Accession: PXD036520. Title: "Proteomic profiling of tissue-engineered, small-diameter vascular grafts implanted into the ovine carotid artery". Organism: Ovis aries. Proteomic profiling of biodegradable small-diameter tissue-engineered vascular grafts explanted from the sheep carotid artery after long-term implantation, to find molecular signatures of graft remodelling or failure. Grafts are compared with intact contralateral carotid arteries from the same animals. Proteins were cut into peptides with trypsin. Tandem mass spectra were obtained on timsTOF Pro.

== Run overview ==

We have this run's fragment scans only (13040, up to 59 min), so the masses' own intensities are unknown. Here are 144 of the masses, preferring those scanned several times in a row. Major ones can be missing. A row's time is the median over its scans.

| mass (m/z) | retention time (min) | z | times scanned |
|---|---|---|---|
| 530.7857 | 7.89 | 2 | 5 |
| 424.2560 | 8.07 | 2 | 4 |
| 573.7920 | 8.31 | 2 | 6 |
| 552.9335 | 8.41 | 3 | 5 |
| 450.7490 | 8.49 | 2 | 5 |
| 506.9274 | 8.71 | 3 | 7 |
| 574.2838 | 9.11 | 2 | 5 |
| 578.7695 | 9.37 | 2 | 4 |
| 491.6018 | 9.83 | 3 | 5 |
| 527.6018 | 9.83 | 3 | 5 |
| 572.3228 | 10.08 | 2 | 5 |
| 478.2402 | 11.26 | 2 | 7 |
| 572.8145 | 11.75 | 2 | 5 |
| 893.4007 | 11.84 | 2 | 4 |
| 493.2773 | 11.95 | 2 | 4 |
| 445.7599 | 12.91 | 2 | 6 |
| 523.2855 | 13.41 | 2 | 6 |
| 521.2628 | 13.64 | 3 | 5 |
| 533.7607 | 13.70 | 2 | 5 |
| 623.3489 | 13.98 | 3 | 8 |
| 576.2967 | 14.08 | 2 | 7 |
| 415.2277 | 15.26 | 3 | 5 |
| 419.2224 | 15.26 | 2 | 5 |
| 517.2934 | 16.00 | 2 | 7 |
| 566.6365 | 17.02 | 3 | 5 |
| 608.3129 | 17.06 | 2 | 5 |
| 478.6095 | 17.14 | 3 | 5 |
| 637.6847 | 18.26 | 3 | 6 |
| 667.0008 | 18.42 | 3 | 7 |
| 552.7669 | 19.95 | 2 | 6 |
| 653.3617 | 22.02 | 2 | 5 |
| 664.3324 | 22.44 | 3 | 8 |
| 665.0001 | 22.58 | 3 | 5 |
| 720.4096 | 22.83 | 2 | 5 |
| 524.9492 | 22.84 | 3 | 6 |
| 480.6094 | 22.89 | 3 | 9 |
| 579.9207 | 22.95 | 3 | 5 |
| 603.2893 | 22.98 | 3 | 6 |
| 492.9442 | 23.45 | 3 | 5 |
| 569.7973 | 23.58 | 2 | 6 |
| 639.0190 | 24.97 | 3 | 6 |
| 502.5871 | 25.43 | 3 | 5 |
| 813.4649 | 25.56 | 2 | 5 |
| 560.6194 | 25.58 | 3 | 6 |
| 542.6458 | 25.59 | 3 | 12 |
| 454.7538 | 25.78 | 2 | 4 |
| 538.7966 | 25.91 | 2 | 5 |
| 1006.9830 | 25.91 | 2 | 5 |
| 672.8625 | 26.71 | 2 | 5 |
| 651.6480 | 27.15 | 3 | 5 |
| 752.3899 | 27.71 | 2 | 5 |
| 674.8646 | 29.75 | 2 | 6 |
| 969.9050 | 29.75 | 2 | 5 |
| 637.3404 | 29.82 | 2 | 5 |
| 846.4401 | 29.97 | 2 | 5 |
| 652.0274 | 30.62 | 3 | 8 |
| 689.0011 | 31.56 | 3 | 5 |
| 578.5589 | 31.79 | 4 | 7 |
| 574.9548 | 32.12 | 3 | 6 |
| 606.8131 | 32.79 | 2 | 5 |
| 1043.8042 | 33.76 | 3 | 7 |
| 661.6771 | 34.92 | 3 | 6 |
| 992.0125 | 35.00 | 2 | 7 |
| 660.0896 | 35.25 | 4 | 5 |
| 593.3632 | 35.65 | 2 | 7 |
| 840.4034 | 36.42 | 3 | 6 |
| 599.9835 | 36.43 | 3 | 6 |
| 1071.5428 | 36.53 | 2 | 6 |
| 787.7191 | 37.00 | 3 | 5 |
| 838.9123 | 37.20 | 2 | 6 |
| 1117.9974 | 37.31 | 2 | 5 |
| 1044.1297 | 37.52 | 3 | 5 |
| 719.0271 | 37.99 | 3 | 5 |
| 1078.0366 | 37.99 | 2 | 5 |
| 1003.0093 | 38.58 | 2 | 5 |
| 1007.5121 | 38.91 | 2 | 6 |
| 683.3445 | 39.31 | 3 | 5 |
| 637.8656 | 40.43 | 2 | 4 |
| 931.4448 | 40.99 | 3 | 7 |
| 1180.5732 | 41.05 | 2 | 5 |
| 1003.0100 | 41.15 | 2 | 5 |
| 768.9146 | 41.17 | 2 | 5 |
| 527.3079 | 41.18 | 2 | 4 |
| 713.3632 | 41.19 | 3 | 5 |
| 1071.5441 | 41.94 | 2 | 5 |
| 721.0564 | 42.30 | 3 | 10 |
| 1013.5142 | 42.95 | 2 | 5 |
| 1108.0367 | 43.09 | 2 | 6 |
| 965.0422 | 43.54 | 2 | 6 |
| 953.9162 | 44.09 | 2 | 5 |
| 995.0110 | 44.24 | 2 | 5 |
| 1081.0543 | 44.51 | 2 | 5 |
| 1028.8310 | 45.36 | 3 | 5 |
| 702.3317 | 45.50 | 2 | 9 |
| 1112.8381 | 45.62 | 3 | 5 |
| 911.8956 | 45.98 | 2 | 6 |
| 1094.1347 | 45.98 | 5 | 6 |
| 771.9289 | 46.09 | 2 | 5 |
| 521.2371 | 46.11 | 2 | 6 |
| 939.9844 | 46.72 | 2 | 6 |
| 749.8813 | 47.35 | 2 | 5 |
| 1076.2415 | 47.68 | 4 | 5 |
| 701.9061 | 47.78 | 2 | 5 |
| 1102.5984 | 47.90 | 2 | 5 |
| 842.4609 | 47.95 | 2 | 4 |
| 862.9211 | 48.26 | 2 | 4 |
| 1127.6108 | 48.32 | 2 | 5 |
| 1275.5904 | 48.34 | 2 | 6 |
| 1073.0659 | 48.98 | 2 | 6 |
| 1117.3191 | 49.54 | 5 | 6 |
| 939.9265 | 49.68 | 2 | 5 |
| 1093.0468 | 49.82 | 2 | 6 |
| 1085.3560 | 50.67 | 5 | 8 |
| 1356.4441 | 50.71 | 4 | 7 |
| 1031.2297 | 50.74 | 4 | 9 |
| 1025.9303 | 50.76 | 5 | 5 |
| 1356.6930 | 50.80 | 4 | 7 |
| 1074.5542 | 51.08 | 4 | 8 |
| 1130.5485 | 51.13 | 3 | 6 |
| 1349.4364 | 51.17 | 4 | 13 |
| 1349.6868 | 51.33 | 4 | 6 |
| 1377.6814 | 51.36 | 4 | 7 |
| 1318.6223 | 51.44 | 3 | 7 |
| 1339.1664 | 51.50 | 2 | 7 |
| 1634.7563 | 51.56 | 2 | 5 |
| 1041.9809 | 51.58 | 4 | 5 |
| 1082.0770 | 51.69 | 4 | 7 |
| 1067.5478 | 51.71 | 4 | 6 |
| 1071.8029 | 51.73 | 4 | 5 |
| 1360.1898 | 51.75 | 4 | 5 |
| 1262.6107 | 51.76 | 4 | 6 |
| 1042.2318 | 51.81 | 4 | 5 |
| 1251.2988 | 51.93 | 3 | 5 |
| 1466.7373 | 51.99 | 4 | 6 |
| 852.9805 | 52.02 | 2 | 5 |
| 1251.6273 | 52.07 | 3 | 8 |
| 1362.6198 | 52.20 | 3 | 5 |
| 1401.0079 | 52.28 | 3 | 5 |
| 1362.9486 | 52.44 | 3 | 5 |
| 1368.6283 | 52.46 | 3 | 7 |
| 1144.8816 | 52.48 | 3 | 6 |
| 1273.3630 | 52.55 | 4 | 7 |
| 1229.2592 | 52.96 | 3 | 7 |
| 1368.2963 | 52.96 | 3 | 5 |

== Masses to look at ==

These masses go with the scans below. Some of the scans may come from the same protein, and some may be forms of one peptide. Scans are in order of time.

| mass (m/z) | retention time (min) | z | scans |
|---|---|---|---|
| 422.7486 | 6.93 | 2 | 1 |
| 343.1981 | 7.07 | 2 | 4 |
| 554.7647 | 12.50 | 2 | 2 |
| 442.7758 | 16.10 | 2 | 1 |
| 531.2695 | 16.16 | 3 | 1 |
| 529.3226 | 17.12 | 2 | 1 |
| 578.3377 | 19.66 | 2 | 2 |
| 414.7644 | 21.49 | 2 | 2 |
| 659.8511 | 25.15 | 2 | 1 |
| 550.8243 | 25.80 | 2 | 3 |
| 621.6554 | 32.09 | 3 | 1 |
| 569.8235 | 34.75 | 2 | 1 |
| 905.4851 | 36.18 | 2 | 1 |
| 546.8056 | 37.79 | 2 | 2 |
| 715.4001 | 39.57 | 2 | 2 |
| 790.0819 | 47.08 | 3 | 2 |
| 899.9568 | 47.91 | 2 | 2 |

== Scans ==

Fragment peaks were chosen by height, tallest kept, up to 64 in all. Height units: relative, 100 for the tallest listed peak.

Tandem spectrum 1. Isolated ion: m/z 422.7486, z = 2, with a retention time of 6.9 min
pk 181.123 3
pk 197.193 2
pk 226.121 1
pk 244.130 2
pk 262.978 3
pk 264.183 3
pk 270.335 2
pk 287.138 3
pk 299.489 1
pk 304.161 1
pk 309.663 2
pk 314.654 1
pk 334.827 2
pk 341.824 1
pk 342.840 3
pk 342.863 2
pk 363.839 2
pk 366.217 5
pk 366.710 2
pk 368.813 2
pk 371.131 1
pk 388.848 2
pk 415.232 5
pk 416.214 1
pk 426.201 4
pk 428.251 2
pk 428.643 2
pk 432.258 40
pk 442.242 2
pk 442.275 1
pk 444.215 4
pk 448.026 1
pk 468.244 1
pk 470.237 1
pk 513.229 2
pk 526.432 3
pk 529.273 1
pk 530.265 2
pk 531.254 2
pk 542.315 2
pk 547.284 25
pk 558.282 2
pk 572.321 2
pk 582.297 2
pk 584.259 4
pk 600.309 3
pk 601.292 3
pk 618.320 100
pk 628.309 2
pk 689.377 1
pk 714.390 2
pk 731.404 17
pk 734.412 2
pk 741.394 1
Peak identities: y2 +ER 304.161; y3 +K 432.258; y4 +D 547.284; y5 +A 618.320; y5++ 309.663; y6 +L 731.404; y2-NH3 287.138; y3-NH3 415.232; y4-H2O 529.273; y5-H2O 600.309; y5-NH3 601.292; internal DK 244.130; internal LADK 428.251
Peptide: LLADKER (confidence 0.99)

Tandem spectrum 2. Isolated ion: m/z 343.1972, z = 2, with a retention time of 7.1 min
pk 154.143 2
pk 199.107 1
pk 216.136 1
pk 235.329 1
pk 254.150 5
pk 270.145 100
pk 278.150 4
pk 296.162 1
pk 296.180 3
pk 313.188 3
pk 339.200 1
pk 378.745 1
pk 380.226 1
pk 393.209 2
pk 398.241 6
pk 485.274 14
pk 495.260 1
Peak identities: no ion series assigned
Peptide: unidentified

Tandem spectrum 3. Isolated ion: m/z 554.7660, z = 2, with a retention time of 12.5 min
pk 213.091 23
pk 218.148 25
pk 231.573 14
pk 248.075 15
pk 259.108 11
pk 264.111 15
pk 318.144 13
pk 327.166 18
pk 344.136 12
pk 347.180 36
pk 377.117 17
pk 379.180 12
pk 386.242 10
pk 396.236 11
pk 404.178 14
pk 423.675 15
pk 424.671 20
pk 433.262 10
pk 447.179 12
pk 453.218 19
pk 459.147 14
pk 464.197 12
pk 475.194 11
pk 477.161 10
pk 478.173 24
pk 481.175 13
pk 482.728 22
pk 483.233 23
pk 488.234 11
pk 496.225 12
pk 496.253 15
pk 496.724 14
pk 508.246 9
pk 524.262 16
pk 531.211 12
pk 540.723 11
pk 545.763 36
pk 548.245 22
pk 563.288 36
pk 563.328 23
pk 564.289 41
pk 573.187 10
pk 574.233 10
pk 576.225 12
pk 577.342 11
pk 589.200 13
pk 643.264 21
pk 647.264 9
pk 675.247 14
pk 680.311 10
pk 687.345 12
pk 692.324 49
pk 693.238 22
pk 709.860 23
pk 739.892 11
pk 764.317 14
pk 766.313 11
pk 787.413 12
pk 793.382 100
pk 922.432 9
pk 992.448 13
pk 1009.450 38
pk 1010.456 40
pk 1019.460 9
Peak identities: y2 +AK 218.148; y5 +MDV 563.288; y6 +E 692.324; y7 +T 793.382; y8 +E 922.432; y9 +S 1009.450; y9-H2O++ 496.225; y9-NH3++ 496.724; precursor-H2O++ 545.763; y9 M+1 1010.456
Peptide: VSETEMDVAK (confidence 0.99)

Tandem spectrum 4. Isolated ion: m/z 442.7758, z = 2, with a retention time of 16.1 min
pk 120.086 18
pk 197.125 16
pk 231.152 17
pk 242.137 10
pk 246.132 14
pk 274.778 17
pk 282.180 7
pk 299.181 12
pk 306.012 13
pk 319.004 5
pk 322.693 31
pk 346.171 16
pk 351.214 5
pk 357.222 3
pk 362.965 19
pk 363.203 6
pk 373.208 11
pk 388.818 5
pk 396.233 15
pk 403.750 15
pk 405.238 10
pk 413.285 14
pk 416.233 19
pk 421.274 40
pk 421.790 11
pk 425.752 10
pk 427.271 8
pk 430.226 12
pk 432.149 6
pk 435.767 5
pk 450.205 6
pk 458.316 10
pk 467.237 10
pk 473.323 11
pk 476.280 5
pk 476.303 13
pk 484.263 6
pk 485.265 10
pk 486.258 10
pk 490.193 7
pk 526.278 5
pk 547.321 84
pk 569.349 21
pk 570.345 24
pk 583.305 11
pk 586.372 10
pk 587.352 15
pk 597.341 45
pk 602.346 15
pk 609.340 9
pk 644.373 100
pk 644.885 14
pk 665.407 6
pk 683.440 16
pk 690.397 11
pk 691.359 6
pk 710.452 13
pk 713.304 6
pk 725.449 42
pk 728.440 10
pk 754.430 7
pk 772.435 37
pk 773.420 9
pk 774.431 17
Peak identities: y4 458.316; y5 +Q 586.372; b2 +[Carbamyl]-VR 299.181; b4 +QG 484.263; b5 +I 597.341; y5-NH3 569.349; y6-NH3 725.449; b4-NH3 467.237
Peptide: [Carbamyl]-VRQGILR (confidence 0.65)

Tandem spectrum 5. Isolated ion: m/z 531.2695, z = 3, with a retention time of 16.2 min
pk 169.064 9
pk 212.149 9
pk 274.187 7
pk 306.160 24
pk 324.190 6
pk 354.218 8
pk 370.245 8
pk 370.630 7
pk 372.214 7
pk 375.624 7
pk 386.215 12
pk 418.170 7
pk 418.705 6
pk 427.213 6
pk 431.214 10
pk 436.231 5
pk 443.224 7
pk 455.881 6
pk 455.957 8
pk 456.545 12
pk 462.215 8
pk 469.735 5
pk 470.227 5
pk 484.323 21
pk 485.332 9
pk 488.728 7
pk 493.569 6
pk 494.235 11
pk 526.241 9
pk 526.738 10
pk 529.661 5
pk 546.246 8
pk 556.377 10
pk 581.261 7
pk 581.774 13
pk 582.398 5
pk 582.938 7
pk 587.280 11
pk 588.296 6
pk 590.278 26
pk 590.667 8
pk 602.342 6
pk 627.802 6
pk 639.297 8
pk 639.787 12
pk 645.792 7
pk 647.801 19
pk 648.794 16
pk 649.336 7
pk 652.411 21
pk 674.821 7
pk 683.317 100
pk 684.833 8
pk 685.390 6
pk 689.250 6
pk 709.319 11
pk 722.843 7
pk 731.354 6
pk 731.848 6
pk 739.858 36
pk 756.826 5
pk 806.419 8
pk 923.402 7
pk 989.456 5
Peak identities: y2 +MR 306.160; y8++ 526.241; y9++ +K 590.278; y10++ +D 647.801; y11++ +A 683.317; y11+++ 455.881; y12++ +L 739.858; y3-NH3 418.170; y9-NH3++ 581.774; y12-NH3++ 731.354; y8++ M+1 526.738
Peptide: LLADKEREMAEMR (confidence 0.99)

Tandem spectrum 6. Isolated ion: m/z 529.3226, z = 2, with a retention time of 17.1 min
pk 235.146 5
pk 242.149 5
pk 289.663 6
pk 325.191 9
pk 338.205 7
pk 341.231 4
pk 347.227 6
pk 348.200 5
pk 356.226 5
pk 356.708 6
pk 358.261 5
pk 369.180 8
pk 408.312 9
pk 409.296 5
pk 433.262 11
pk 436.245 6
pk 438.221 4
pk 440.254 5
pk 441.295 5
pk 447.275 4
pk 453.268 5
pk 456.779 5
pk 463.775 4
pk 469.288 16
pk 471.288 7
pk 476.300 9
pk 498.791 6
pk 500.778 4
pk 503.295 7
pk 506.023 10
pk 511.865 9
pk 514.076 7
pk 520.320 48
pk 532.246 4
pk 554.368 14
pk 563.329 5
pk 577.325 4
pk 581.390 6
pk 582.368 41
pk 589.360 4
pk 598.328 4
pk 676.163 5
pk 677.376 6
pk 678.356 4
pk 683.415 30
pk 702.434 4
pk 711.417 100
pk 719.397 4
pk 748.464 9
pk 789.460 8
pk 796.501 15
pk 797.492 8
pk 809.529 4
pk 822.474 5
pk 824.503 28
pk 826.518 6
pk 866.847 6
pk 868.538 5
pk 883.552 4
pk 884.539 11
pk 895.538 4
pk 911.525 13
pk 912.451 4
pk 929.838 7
Peak identities: y3 +LSK 347.227; y5 +LE 589.360; b3 +ARL 341.231; b4 +Q 469.288; b4++ 235.146; b5 +L 582.368; b6 +E 711.417; b7 +L 824.503; b8 +S 911.525; a4 441.295; a6 683.415; a7 796.501; precursor-H2O++ 520.320; internal LQ 242.149
Peptide: ARLQLELSK (confidence 0.95)

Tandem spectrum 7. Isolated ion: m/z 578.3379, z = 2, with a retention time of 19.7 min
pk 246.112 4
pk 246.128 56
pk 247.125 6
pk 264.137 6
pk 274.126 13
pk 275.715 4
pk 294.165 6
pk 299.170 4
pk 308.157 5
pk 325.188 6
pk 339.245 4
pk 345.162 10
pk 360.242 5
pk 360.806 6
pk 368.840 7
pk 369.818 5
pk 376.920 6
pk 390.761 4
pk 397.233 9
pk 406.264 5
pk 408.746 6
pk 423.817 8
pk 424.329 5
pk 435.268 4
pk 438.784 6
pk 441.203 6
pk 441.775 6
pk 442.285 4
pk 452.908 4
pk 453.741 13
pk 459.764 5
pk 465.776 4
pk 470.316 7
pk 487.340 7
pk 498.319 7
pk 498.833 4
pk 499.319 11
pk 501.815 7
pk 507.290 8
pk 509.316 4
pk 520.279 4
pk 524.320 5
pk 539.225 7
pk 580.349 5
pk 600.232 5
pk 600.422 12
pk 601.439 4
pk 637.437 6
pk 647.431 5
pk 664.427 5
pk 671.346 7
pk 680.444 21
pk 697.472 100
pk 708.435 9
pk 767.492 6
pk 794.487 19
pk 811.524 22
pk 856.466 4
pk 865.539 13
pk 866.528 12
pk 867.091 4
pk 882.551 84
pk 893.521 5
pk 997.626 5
Peak identities: y4 487.340; y5 +I 600.422; y6 +P 697.472; y7 +N 811.524; y7++ 406.264; y8 +A 882.551; y8++ 441.775; y9++ +I 498.319; b2 +C[Carbamidomethyl]I 274.126; b3 +A 345.162; y4-NH3 470.316; y6-NH3 680.444; y7-NH3 794.487; y8-NH3 865.539; b5-NH3 539.225; a2 246.128; internal NPI 325.188
Peptide: C[Carbamidomethyl]IANPIKLAR (confidence 0.99)

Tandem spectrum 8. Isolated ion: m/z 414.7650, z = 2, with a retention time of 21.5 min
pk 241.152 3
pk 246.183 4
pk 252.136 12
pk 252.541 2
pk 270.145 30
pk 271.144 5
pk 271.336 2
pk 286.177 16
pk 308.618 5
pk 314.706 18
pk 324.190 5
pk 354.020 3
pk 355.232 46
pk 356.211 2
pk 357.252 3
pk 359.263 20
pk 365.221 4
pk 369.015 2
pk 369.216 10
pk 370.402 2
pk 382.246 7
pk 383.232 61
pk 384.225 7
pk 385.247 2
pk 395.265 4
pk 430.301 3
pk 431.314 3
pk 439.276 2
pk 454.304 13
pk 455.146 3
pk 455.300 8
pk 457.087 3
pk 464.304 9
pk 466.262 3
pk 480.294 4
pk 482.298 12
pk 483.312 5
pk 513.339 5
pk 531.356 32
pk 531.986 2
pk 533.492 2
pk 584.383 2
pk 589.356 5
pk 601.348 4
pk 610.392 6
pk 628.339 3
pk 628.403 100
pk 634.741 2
Peak identities: y2 +VK 246.183; y3 +L 359.263; y4 +A 430.301; y5 +T 531.356; y6 +P 628.403; y6++ 314.706; y5-H2O 513.339; y6-H2O 610.392; internal PTA-H2O 252.136; internal PTA 270.145; internal TAL 286.177; internal LPTA 383.232; internal TALV 385.247; internal PTALV 482.298
Peptide: SLPTALVK (confidence 0.99)

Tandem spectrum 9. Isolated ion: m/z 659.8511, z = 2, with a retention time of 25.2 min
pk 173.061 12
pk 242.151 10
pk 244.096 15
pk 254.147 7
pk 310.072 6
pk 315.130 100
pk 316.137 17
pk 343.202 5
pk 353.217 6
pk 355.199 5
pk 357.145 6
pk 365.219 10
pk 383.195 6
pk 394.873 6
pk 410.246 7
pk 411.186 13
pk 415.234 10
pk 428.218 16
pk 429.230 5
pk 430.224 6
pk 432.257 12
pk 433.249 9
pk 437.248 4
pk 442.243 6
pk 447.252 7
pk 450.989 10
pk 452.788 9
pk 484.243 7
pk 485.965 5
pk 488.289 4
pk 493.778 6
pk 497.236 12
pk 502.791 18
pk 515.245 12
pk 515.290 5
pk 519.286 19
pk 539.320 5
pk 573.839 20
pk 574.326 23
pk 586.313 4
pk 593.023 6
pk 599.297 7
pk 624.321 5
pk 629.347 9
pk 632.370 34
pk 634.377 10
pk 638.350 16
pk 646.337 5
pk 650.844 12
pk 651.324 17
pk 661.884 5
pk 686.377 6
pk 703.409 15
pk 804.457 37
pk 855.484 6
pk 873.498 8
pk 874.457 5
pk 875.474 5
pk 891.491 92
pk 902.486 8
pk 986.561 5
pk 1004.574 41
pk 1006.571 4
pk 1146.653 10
Peak identities: y3 +EKR 432.257; y4 +S 519.286; y5 +L 632.370; y6 +A 703.409; y7 +T 804.457; y8 +S 891.491; y9 +L 1004.574; y9++ 502.791; y11 +AA 1146.653; b2 +[Carbamyl]-EA 244.096; b3 +A 315.130; b4 +L 428.218; b5 +S 515.245; y3-NH3 415.234; y6-NH3 686.377; y6-H2O++ 343.202; y8-NH3 874.457; y8-H2O++ 437.248; y9-H2O 986.561; b5-H2O 497.236; precursor-H2O++ 650.844
Peptide: [Carbamyl]-EAALSTALSEKR (confidence 0.90)

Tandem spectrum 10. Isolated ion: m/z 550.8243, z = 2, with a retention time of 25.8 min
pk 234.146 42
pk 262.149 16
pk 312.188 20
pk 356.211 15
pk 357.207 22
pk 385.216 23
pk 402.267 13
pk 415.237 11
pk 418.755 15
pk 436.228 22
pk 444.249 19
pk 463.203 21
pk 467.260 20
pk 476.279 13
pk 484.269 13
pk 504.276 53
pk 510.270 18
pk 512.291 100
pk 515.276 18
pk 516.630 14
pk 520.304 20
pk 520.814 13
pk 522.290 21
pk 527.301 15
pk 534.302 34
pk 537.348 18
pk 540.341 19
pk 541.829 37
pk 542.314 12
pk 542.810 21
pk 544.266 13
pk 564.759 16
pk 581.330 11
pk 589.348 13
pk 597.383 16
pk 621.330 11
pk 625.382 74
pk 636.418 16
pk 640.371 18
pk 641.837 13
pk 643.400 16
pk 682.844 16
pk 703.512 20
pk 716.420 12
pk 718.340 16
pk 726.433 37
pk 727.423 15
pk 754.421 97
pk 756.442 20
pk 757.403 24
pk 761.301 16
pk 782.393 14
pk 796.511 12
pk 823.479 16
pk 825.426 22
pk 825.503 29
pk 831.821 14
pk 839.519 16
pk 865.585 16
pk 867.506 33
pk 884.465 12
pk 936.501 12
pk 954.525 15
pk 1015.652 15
Relative to scan 6, this peptide measures about 43.00 Da heavier. The peaks in common include that scan's y5. Moved by the same mass: that scan's b4 to 512.291, b5 to 625.382, b6 to 754.421, b7 to 867.506, b8 to 954.525.
Peak identities: y2 +SK 234.146; y4 +EL 476.279; y5 +L 589.348; b4 512.291; b5 +L 625.382; b6 +E 754.421; b7 +L 867.506; b8 +S 954.525; a5 597.383; precursor-H2O++ 541.829; precursor-NH3++ 542.314
Peptide: [Carbamyl]-ARLQLELSK (confidence 0.60)

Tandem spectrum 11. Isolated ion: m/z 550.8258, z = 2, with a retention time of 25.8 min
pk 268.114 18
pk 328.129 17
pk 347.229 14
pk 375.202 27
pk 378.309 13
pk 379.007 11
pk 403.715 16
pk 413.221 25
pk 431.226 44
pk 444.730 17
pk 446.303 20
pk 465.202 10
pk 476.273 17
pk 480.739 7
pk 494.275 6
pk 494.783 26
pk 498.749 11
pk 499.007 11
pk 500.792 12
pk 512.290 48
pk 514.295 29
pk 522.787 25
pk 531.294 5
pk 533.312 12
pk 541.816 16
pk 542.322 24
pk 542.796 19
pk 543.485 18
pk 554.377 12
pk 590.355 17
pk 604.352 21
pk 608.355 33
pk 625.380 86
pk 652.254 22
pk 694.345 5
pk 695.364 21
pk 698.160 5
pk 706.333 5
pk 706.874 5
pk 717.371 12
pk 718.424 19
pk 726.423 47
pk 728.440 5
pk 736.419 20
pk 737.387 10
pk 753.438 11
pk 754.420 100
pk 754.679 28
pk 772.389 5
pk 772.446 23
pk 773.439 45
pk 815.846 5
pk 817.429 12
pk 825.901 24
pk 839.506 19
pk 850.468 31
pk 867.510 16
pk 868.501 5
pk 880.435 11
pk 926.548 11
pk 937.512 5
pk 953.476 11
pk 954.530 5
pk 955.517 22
Against scan 6, this peptide measures about 43.01 Da heavier. Recurring here: that scan's y3. Shifted by that mass: that scan's b4 to 512.290, b5 to 625.380, b6 to 754.420, b7 to 867.510, b8 to 954.530.
Peak identities: y3 +LSK 347.229; y4 +E 476.273; b4 512.290; b5 +L 625.380; b6 +E 754.420; b7 +L 867.510; b8 +S 954.530; b4-H2O 494.275; b5-NH3 608.355; b6-H2O 736.419; b6-NH3 737.387; b7-NH3 850.468; b8-NH3 937.512; a6 726.423; a7 839.506; precursor-H2O++ 541.816; precursor-NH3++ 542.322
Peptide: [Carbamyl]-ARLQLELSK (confidence 0.70)

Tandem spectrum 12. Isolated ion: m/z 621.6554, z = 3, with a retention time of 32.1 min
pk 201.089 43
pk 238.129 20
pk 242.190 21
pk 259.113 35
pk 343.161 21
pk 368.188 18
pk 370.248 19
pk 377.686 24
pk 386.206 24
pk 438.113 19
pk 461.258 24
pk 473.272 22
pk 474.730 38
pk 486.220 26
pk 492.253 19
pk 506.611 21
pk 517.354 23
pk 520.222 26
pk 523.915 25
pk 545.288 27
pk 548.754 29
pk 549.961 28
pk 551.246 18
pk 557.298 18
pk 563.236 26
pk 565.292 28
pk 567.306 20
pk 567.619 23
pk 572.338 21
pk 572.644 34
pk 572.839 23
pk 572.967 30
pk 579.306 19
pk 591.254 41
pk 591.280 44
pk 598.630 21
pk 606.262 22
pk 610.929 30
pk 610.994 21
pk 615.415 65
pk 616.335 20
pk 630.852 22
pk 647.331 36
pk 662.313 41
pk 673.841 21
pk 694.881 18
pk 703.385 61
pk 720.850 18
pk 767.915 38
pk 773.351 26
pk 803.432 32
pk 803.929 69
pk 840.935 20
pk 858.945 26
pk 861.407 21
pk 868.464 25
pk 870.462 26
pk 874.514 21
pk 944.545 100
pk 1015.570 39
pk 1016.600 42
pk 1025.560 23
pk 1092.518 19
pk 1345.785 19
Peak identities: y5 615.415; y8 +AEE 944.545; y9 +A 1015.570; y10++ +K 572.338; y12++ +FD 703.385; y13++ +E 767.915; y14++ +A 803.432; y12-NH3++ 694.881; y15-NH3++ 858.945; b10-H2O++ 551.246; y10++ M+1 572.839
Peptide: [Acetyl]-SQAEFDKAAEEVKQLK (confidence 0.90)

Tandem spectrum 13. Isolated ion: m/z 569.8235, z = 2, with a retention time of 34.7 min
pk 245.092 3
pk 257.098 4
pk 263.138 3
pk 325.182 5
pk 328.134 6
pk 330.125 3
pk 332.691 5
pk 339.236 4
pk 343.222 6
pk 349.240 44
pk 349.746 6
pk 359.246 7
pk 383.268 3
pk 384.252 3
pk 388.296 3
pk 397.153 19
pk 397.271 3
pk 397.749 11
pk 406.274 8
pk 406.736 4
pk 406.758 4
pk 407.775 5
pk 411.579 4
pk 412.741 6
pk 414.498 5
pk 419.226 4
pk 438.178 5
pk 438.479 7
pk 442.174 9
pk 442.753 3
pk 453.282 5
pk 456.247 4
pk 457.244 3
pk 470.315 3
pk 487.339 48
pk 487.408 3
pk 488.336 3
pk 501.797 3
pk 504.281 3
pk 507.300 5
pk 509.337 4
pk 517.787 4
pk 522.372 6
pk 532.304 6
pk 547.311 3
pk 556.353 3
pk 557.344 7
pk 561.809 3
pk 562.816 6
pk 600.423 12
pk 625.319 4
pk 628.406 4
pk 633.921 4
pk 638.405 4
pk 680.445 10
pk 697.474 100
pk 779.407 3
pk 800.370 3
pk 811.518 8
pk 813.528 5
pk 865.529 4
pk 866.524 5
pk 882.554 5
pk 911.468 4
Relative to scan 7, this peptide measures about 17.03 Da lighter. Recurring here: scan 7's y4, y5, y6, y7 and y8. Shifted by that mass: scan 7's b2 to 257.098, b3 to 328.134.
Peak identities: y3 +LAR 359.246; y4 +K 487.339; y5 +I 600.423; y6 +P 697.474; y6++ 349.240; y7 +N 811.518; y8 +A 882.554; b2 +C[Pyro-carbamidomethyl]I 257.098; b3 +A 328.134; b4 +N 442.174; y4-NH3 470.315; y6-NH3 680.445; y7-NH3++ 397.749; y8-NH3 865.529; internal NPIK 453.282
Peptide: C[Pyro-carbamidomethyl]IANPIKLAR (confidence 0.75)

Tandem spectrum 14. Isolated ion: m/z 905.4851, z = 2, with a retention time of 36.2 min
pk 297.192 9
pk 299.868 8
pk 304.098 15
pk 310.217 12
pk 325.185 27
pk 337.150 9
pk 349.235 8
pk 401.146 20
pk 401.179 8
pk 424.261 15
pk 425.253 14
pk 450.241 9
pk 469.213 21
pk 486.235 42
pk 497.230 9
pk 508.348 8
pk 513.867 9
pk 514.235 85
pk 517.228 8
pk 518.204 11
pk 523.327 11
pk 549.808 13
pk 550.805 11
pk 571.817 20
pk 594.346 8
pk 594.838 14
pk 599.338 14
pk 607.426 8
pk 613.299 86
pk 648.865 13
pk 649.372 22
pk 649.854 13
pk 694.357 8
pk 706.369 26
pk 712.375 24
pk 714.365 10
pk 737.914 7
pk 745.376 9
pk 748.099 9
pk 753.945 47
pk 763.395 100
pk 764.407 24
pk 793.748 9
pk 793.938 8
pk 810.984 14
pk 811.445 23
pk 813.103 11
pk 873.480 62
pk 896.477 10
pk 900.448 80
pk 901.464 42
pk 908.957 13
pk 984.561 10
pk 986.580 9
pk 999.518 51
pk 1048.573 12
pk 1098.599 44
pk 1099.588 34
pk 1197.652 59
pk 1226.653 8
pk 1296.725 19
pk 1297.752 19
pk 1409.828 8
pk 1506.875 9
Peak identities: y8 706.369; y9 +G 763.395; y10 +H 900.448; y11 +V 999.518; y12 +V 1098.599; y12++ 549.808; y13 +V 1197.652; y13++ 599.338; y14 +V 1296.725; y14++ 648.865; y15 +I 1409.828; y16 +P 1506.875; y16++ 753.945; b2 +[Acetyl]-M[Oxidation]N 304.098; b3 +P 401.146; b4 +I 514.235; b5 +V 613.299; b6 +V 712.375; b7 +V 811.445; y9-H2O 745.376; b3-CH4SO 337.150; b6-H2O 694.357; precursor-CH4SO++ 873.480; precursor-H2O++ 896.477; internal NPI 325.185; internal PIVVV 508.348
Peptide: [Acetyl]-M[Oxidation]NPIVVVVHGGGASSISK (confidence 0.99)

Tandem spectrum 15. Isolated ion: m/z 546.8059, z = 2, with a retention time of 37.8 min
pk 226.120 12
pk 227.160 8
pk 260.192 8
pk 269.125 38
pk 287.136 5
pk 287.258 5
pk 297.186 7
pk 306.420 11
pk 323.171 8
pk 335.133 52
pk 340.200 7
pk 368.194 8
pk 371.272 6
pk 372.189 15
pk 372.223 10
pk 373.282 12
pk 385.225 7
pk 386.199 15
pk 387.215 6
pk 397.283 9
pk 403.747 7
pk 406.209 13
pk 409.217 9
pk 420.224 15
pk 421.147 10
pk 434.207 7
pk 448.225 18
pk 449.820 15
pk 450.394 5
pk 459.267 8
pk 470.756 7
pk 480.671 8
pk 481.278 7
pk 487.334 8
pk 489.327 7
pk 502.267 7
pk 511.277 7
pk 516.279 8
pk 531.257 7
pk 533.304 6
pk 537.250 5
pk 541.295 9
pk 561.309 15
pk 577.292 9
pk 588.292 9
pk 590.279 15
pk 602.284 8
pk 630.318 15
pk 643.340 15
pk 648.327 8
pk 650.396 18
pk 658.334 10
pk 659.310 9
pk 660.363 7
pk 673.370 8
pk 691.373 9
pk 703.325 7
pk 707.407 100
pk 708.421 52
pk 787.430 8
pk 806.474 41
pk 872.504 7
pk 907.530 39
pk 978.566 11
Peak identities: y2 +LK 260.192; y3 +I 373.282; y5 +YN 650.396; y6 +G 707.407; y7 +V 806.474; y7++ 403.747; y8 +T 907.530; y9 +A 978.566; b3 +[Carbamyl]-AAT 287.136; b4 +V 386.199; y9-NH3++ 481.278; b3-H2O 269.125; b4-H2O 368.194; internal GYN 335.133; internal VGYN 434.207
Peptide: [Carbamyl]-AATVGYNILK (confidence 0.85)

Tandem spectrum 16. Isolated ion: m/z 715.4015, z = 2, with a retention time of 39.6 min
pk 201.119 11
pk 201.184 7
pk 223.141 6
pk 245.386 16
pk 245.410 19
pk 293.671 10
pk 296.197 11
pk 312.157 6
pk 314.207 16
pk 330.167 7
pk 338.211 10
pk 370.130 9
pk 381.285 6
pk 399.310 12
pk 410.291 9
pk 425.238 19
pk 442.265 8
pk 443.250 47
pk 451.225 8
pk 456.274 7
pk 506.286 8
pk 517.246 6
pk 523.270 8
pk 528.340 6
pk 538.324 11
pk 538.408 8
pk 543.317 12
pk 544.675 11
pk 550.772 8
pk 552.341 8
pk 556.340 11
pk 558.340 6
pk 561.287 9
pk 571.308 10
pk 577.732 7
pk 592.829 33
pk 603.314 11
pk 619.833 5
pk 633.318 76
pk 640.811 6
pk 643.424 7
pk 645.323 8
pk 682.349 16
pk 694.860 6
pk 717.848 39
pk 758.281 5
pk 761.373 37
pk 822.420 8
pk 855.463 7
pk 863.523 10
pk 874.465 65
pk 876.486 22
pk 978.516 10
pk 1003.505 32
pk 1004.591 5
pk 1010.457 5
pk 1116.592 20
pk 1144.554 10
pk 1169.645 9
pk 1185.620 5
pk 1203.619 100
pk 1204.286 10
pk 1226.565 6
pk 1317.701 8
Peak identities: y5 633.318; y6 +Q 761.373; y7 +L 874.465; y8 +E 1003.505; y9 +L 1116.592; y10 +S 1203.619; b3 +LLS 314.207; b5 +LE 556.340; y10-H2O 1185.620; b3-H2O 296.197; b5-H2O 538.324; a5 528.340; internal SLE-H2O 312.157; internal SLE 330.167; internal LSLE 443.250
Peptide: LLSLELQEELSR (confidence 0.99)

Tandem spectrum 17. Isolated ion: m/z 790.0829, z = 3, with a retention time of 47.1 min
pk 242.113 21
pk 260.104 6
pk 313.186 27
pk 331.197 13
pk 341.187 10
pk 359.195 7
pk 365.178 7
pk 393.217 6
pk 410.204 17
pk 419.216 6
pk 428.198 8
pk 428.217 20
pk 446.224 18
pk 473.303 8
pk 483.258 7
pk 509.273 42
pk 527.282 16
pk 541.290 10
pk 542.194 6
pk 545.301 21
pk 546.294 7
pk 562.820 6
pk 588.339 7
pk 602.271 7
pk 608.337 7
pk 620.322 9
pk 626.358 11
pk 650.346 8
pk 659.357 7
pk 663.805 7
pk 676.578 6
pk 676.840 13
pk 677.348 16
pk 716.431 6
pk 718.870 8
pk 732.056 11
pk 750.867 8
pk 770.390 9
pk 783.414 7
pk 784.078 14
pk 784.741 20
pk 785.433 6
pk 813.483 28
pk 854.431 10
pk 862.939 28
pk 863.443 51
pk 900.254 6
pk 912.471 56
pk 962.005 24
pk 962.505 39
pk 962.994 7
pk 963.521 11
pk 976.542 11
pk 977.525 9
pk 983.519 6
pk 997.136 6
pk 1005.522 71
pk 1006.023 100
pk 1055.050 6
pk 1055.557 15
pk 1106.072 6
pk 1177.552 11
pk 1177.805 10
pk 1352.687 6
Peak identities: y4 473.303; y5 +D 588.339; y6 +K 716.431; y7 +P 813.483; y8 +Y 976.542; y11 +NDF 1352.687; y11++ 676.840; y14++ +C[Carbamidomethyl]LV 862.939; y15++ +V 912.471; y16++ +V 962.005; y17++ +S 1005.522; y18++ +V 1055.050; b4 359.195; b5 +S 446.224; b6 +V 545.301; y14-NH3++ 854.431; b3-H2O 242.113; b4-H2O 341.187; b5-H2O 428.217; b6-H2O 527.282; b7-H2O 626.358; a4 331.197; precursor-H2O+++ 784.078; y11++ M+1 677.348; y14++ M+1 863.443; y16++ M+1 962.505; y17++ M+1 1006.023; y18++ M+1 1055.557
Peptide: TGTVSVVC[Carbamidomethyl]LVNDFYPKDINVK (confidence 0.99)

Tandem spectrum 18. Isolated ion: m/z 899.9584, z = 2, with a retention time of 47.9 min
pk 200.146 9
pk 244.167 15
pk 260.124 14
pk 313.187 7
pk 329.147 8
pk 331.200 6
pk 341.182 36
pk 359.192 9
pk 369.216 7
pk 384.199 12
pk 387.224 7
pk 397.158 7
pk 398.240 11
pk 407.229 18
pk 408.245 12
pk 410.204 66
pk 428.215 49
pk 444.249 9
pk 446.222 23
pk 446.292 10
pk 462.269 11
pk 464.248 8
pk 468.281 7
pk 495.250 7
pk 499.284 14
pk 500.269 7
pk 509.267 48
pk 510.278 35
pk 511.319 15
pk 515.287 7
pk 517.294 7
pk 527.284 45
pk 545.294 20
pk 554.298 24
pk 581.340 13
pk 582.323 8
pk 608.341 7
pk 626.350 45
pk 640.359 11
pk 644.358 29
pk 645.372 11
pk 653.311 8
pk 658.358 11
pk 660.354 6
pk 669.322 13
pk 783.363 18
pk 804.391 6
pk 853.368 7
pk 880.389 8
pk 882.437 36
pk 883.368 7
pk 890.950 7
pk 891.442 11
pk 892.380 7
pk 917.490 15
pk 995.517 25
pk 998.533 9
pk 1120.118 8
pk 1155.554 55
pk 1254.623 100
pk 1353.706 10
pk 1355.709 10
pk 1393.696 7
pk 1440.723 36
Relative to scan 17, this peptide measures about 569.32 Da lighter. Recurring here: scan 17's b4, b5 and b6. Moved by the same mass: scan 17's y11 to 783.363 (y6 here).
Peak identities: y2 +PK 244.167; y3 +Y 407.229; y4 +F 554.298; y5 +D 669.322; y6 +N 783.363; y7 +V 882.437; y8 +L 995.517; y9 +C[Carbamidomethyl] 1155.554; y10 +V 1254.623; y11 +V 1353.706; y12 +S 1440.723; b3 +TGT 260.124; b4 +V 359.192; b5 +S 446.222; b6 +V 545.294; b7 +V 644.358; b8 +C[Carbamidomethyl] 804.391; b9 +L 917.490; b4-H2O 341.182; b5-H2O 428.215; b6-H2O 527.284; b7-H2O 626.350; b10-H2O 998.533; a4 331.200; precursor-H2O++ 890.950; precursor-NH3++ 891.442; internal VND 329.147; internal TVSV 387.224
Peptide: TGTVSVVC[Carbamidomethyl]LVNDFYPK (confidence 0.99)

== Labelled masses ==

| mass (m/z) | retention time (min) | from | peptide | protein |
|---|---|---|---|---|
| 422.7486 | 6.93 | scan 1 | LLADKER | Prelamin-A/C (A0A836APU3) |
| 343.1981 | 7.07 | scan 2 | unassigned | - |
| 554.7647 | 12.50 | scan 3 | VSETEMDVAK | CREG1 |
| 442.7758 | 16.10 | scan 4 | [Carbamyl]-VRQGILR (uncertain) | Isoaspartyl peptidase/L-asparaginase (A0A835ZXD8), if the peptide is right |
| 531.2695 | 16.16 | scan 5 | LLADKEREMAEMR | Prelamin-A/C (A0A836APU3) |
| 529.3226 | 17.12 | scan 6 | ARLQLELSK | Prelamin-A/C (A0A836APU3) |
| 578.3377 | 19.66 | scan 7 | C[Carbamidomethyl]IANPIKLAR | Isoaspartyl peptidase/L-asparaginase (A0A835ZXD8) |
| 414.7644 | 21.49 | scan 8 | SLPTALVK | Ig-like domain-containing protein (A0A836A6X3) |
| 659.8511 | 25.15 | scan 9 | [Carbamyl]-EAALSTALSEKR | Prelamin-A/C (A0A836APU3) |
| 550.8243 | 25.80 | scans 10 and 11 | [Carbamyl]-ARLQLELSK (uncertain) | Prelamin-A/C (A0A836APU3), if the peptide is right |
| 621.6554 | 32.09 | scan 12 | [Acetyl]-SQAEFDKAAEEVKQLK | Acyl-CoA-binding protein (A0A6P3E1H6) |
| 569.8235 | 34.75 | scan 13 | C[Pyro-carbamidomethyl]IANPIKLAR (uncertain) | Isoaspartyl peptidase/L-asparaginase (A0A835ZXD8), if the peptide is right |
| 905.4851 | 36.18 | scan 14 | [Acetyl]-M[Oxidation]NPIVVVVHGGGASSISK | Isoaspartyl peptidase/L-asparaginase (A0A835ZXD8) |
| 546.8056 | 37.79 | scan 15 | [Carbamyl]-AATVGYNILK | Isoaspartyl peptidase/L-asparaginase (A0A835ZXD8) |
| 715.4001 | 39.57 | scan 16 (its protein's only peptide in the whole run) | LLSLELQEELSR | CNPY4 (rests on one peptide) |
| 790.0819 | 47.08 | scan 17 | TGTVSVVC[Carbamidomethyl]LVNDFYPKDINVK | Ig-like domain-containing protein (A0A836A6X3) |
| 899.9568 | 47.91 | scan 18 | TGTVSVVC[Carbamidomethyl]LVNDFYPK | Ig-like domain-containing protein (A0A836A6X3) |

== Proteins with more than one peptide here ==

- Scans 1, 5, 6 and 9: 4 peptides of Prelamin-A/C (JEQ12_000979, A0A836APU3). These scans cover residues 100-108, 145-156 and 337-349 of its 1496 residues. Scans 10 and 11 may belong here too.
- Scans 7, 14 and 15: 3 peptides of Isoaspartyl peptidase/L-asparaginase (JEQ12_011131, A0A835ZXD8). These scans cover residues 1-18, 31-40 and 98-107 of its 309 residues. Scans 4 and 13 may belong here too.
- Scans 8, 17 and 18: 3 peptides of Ig-like domain-containing protein (JEQ12_013893, A0A836A6X3). These scans cover residues 26-46 and 99-106 of its 113 residues.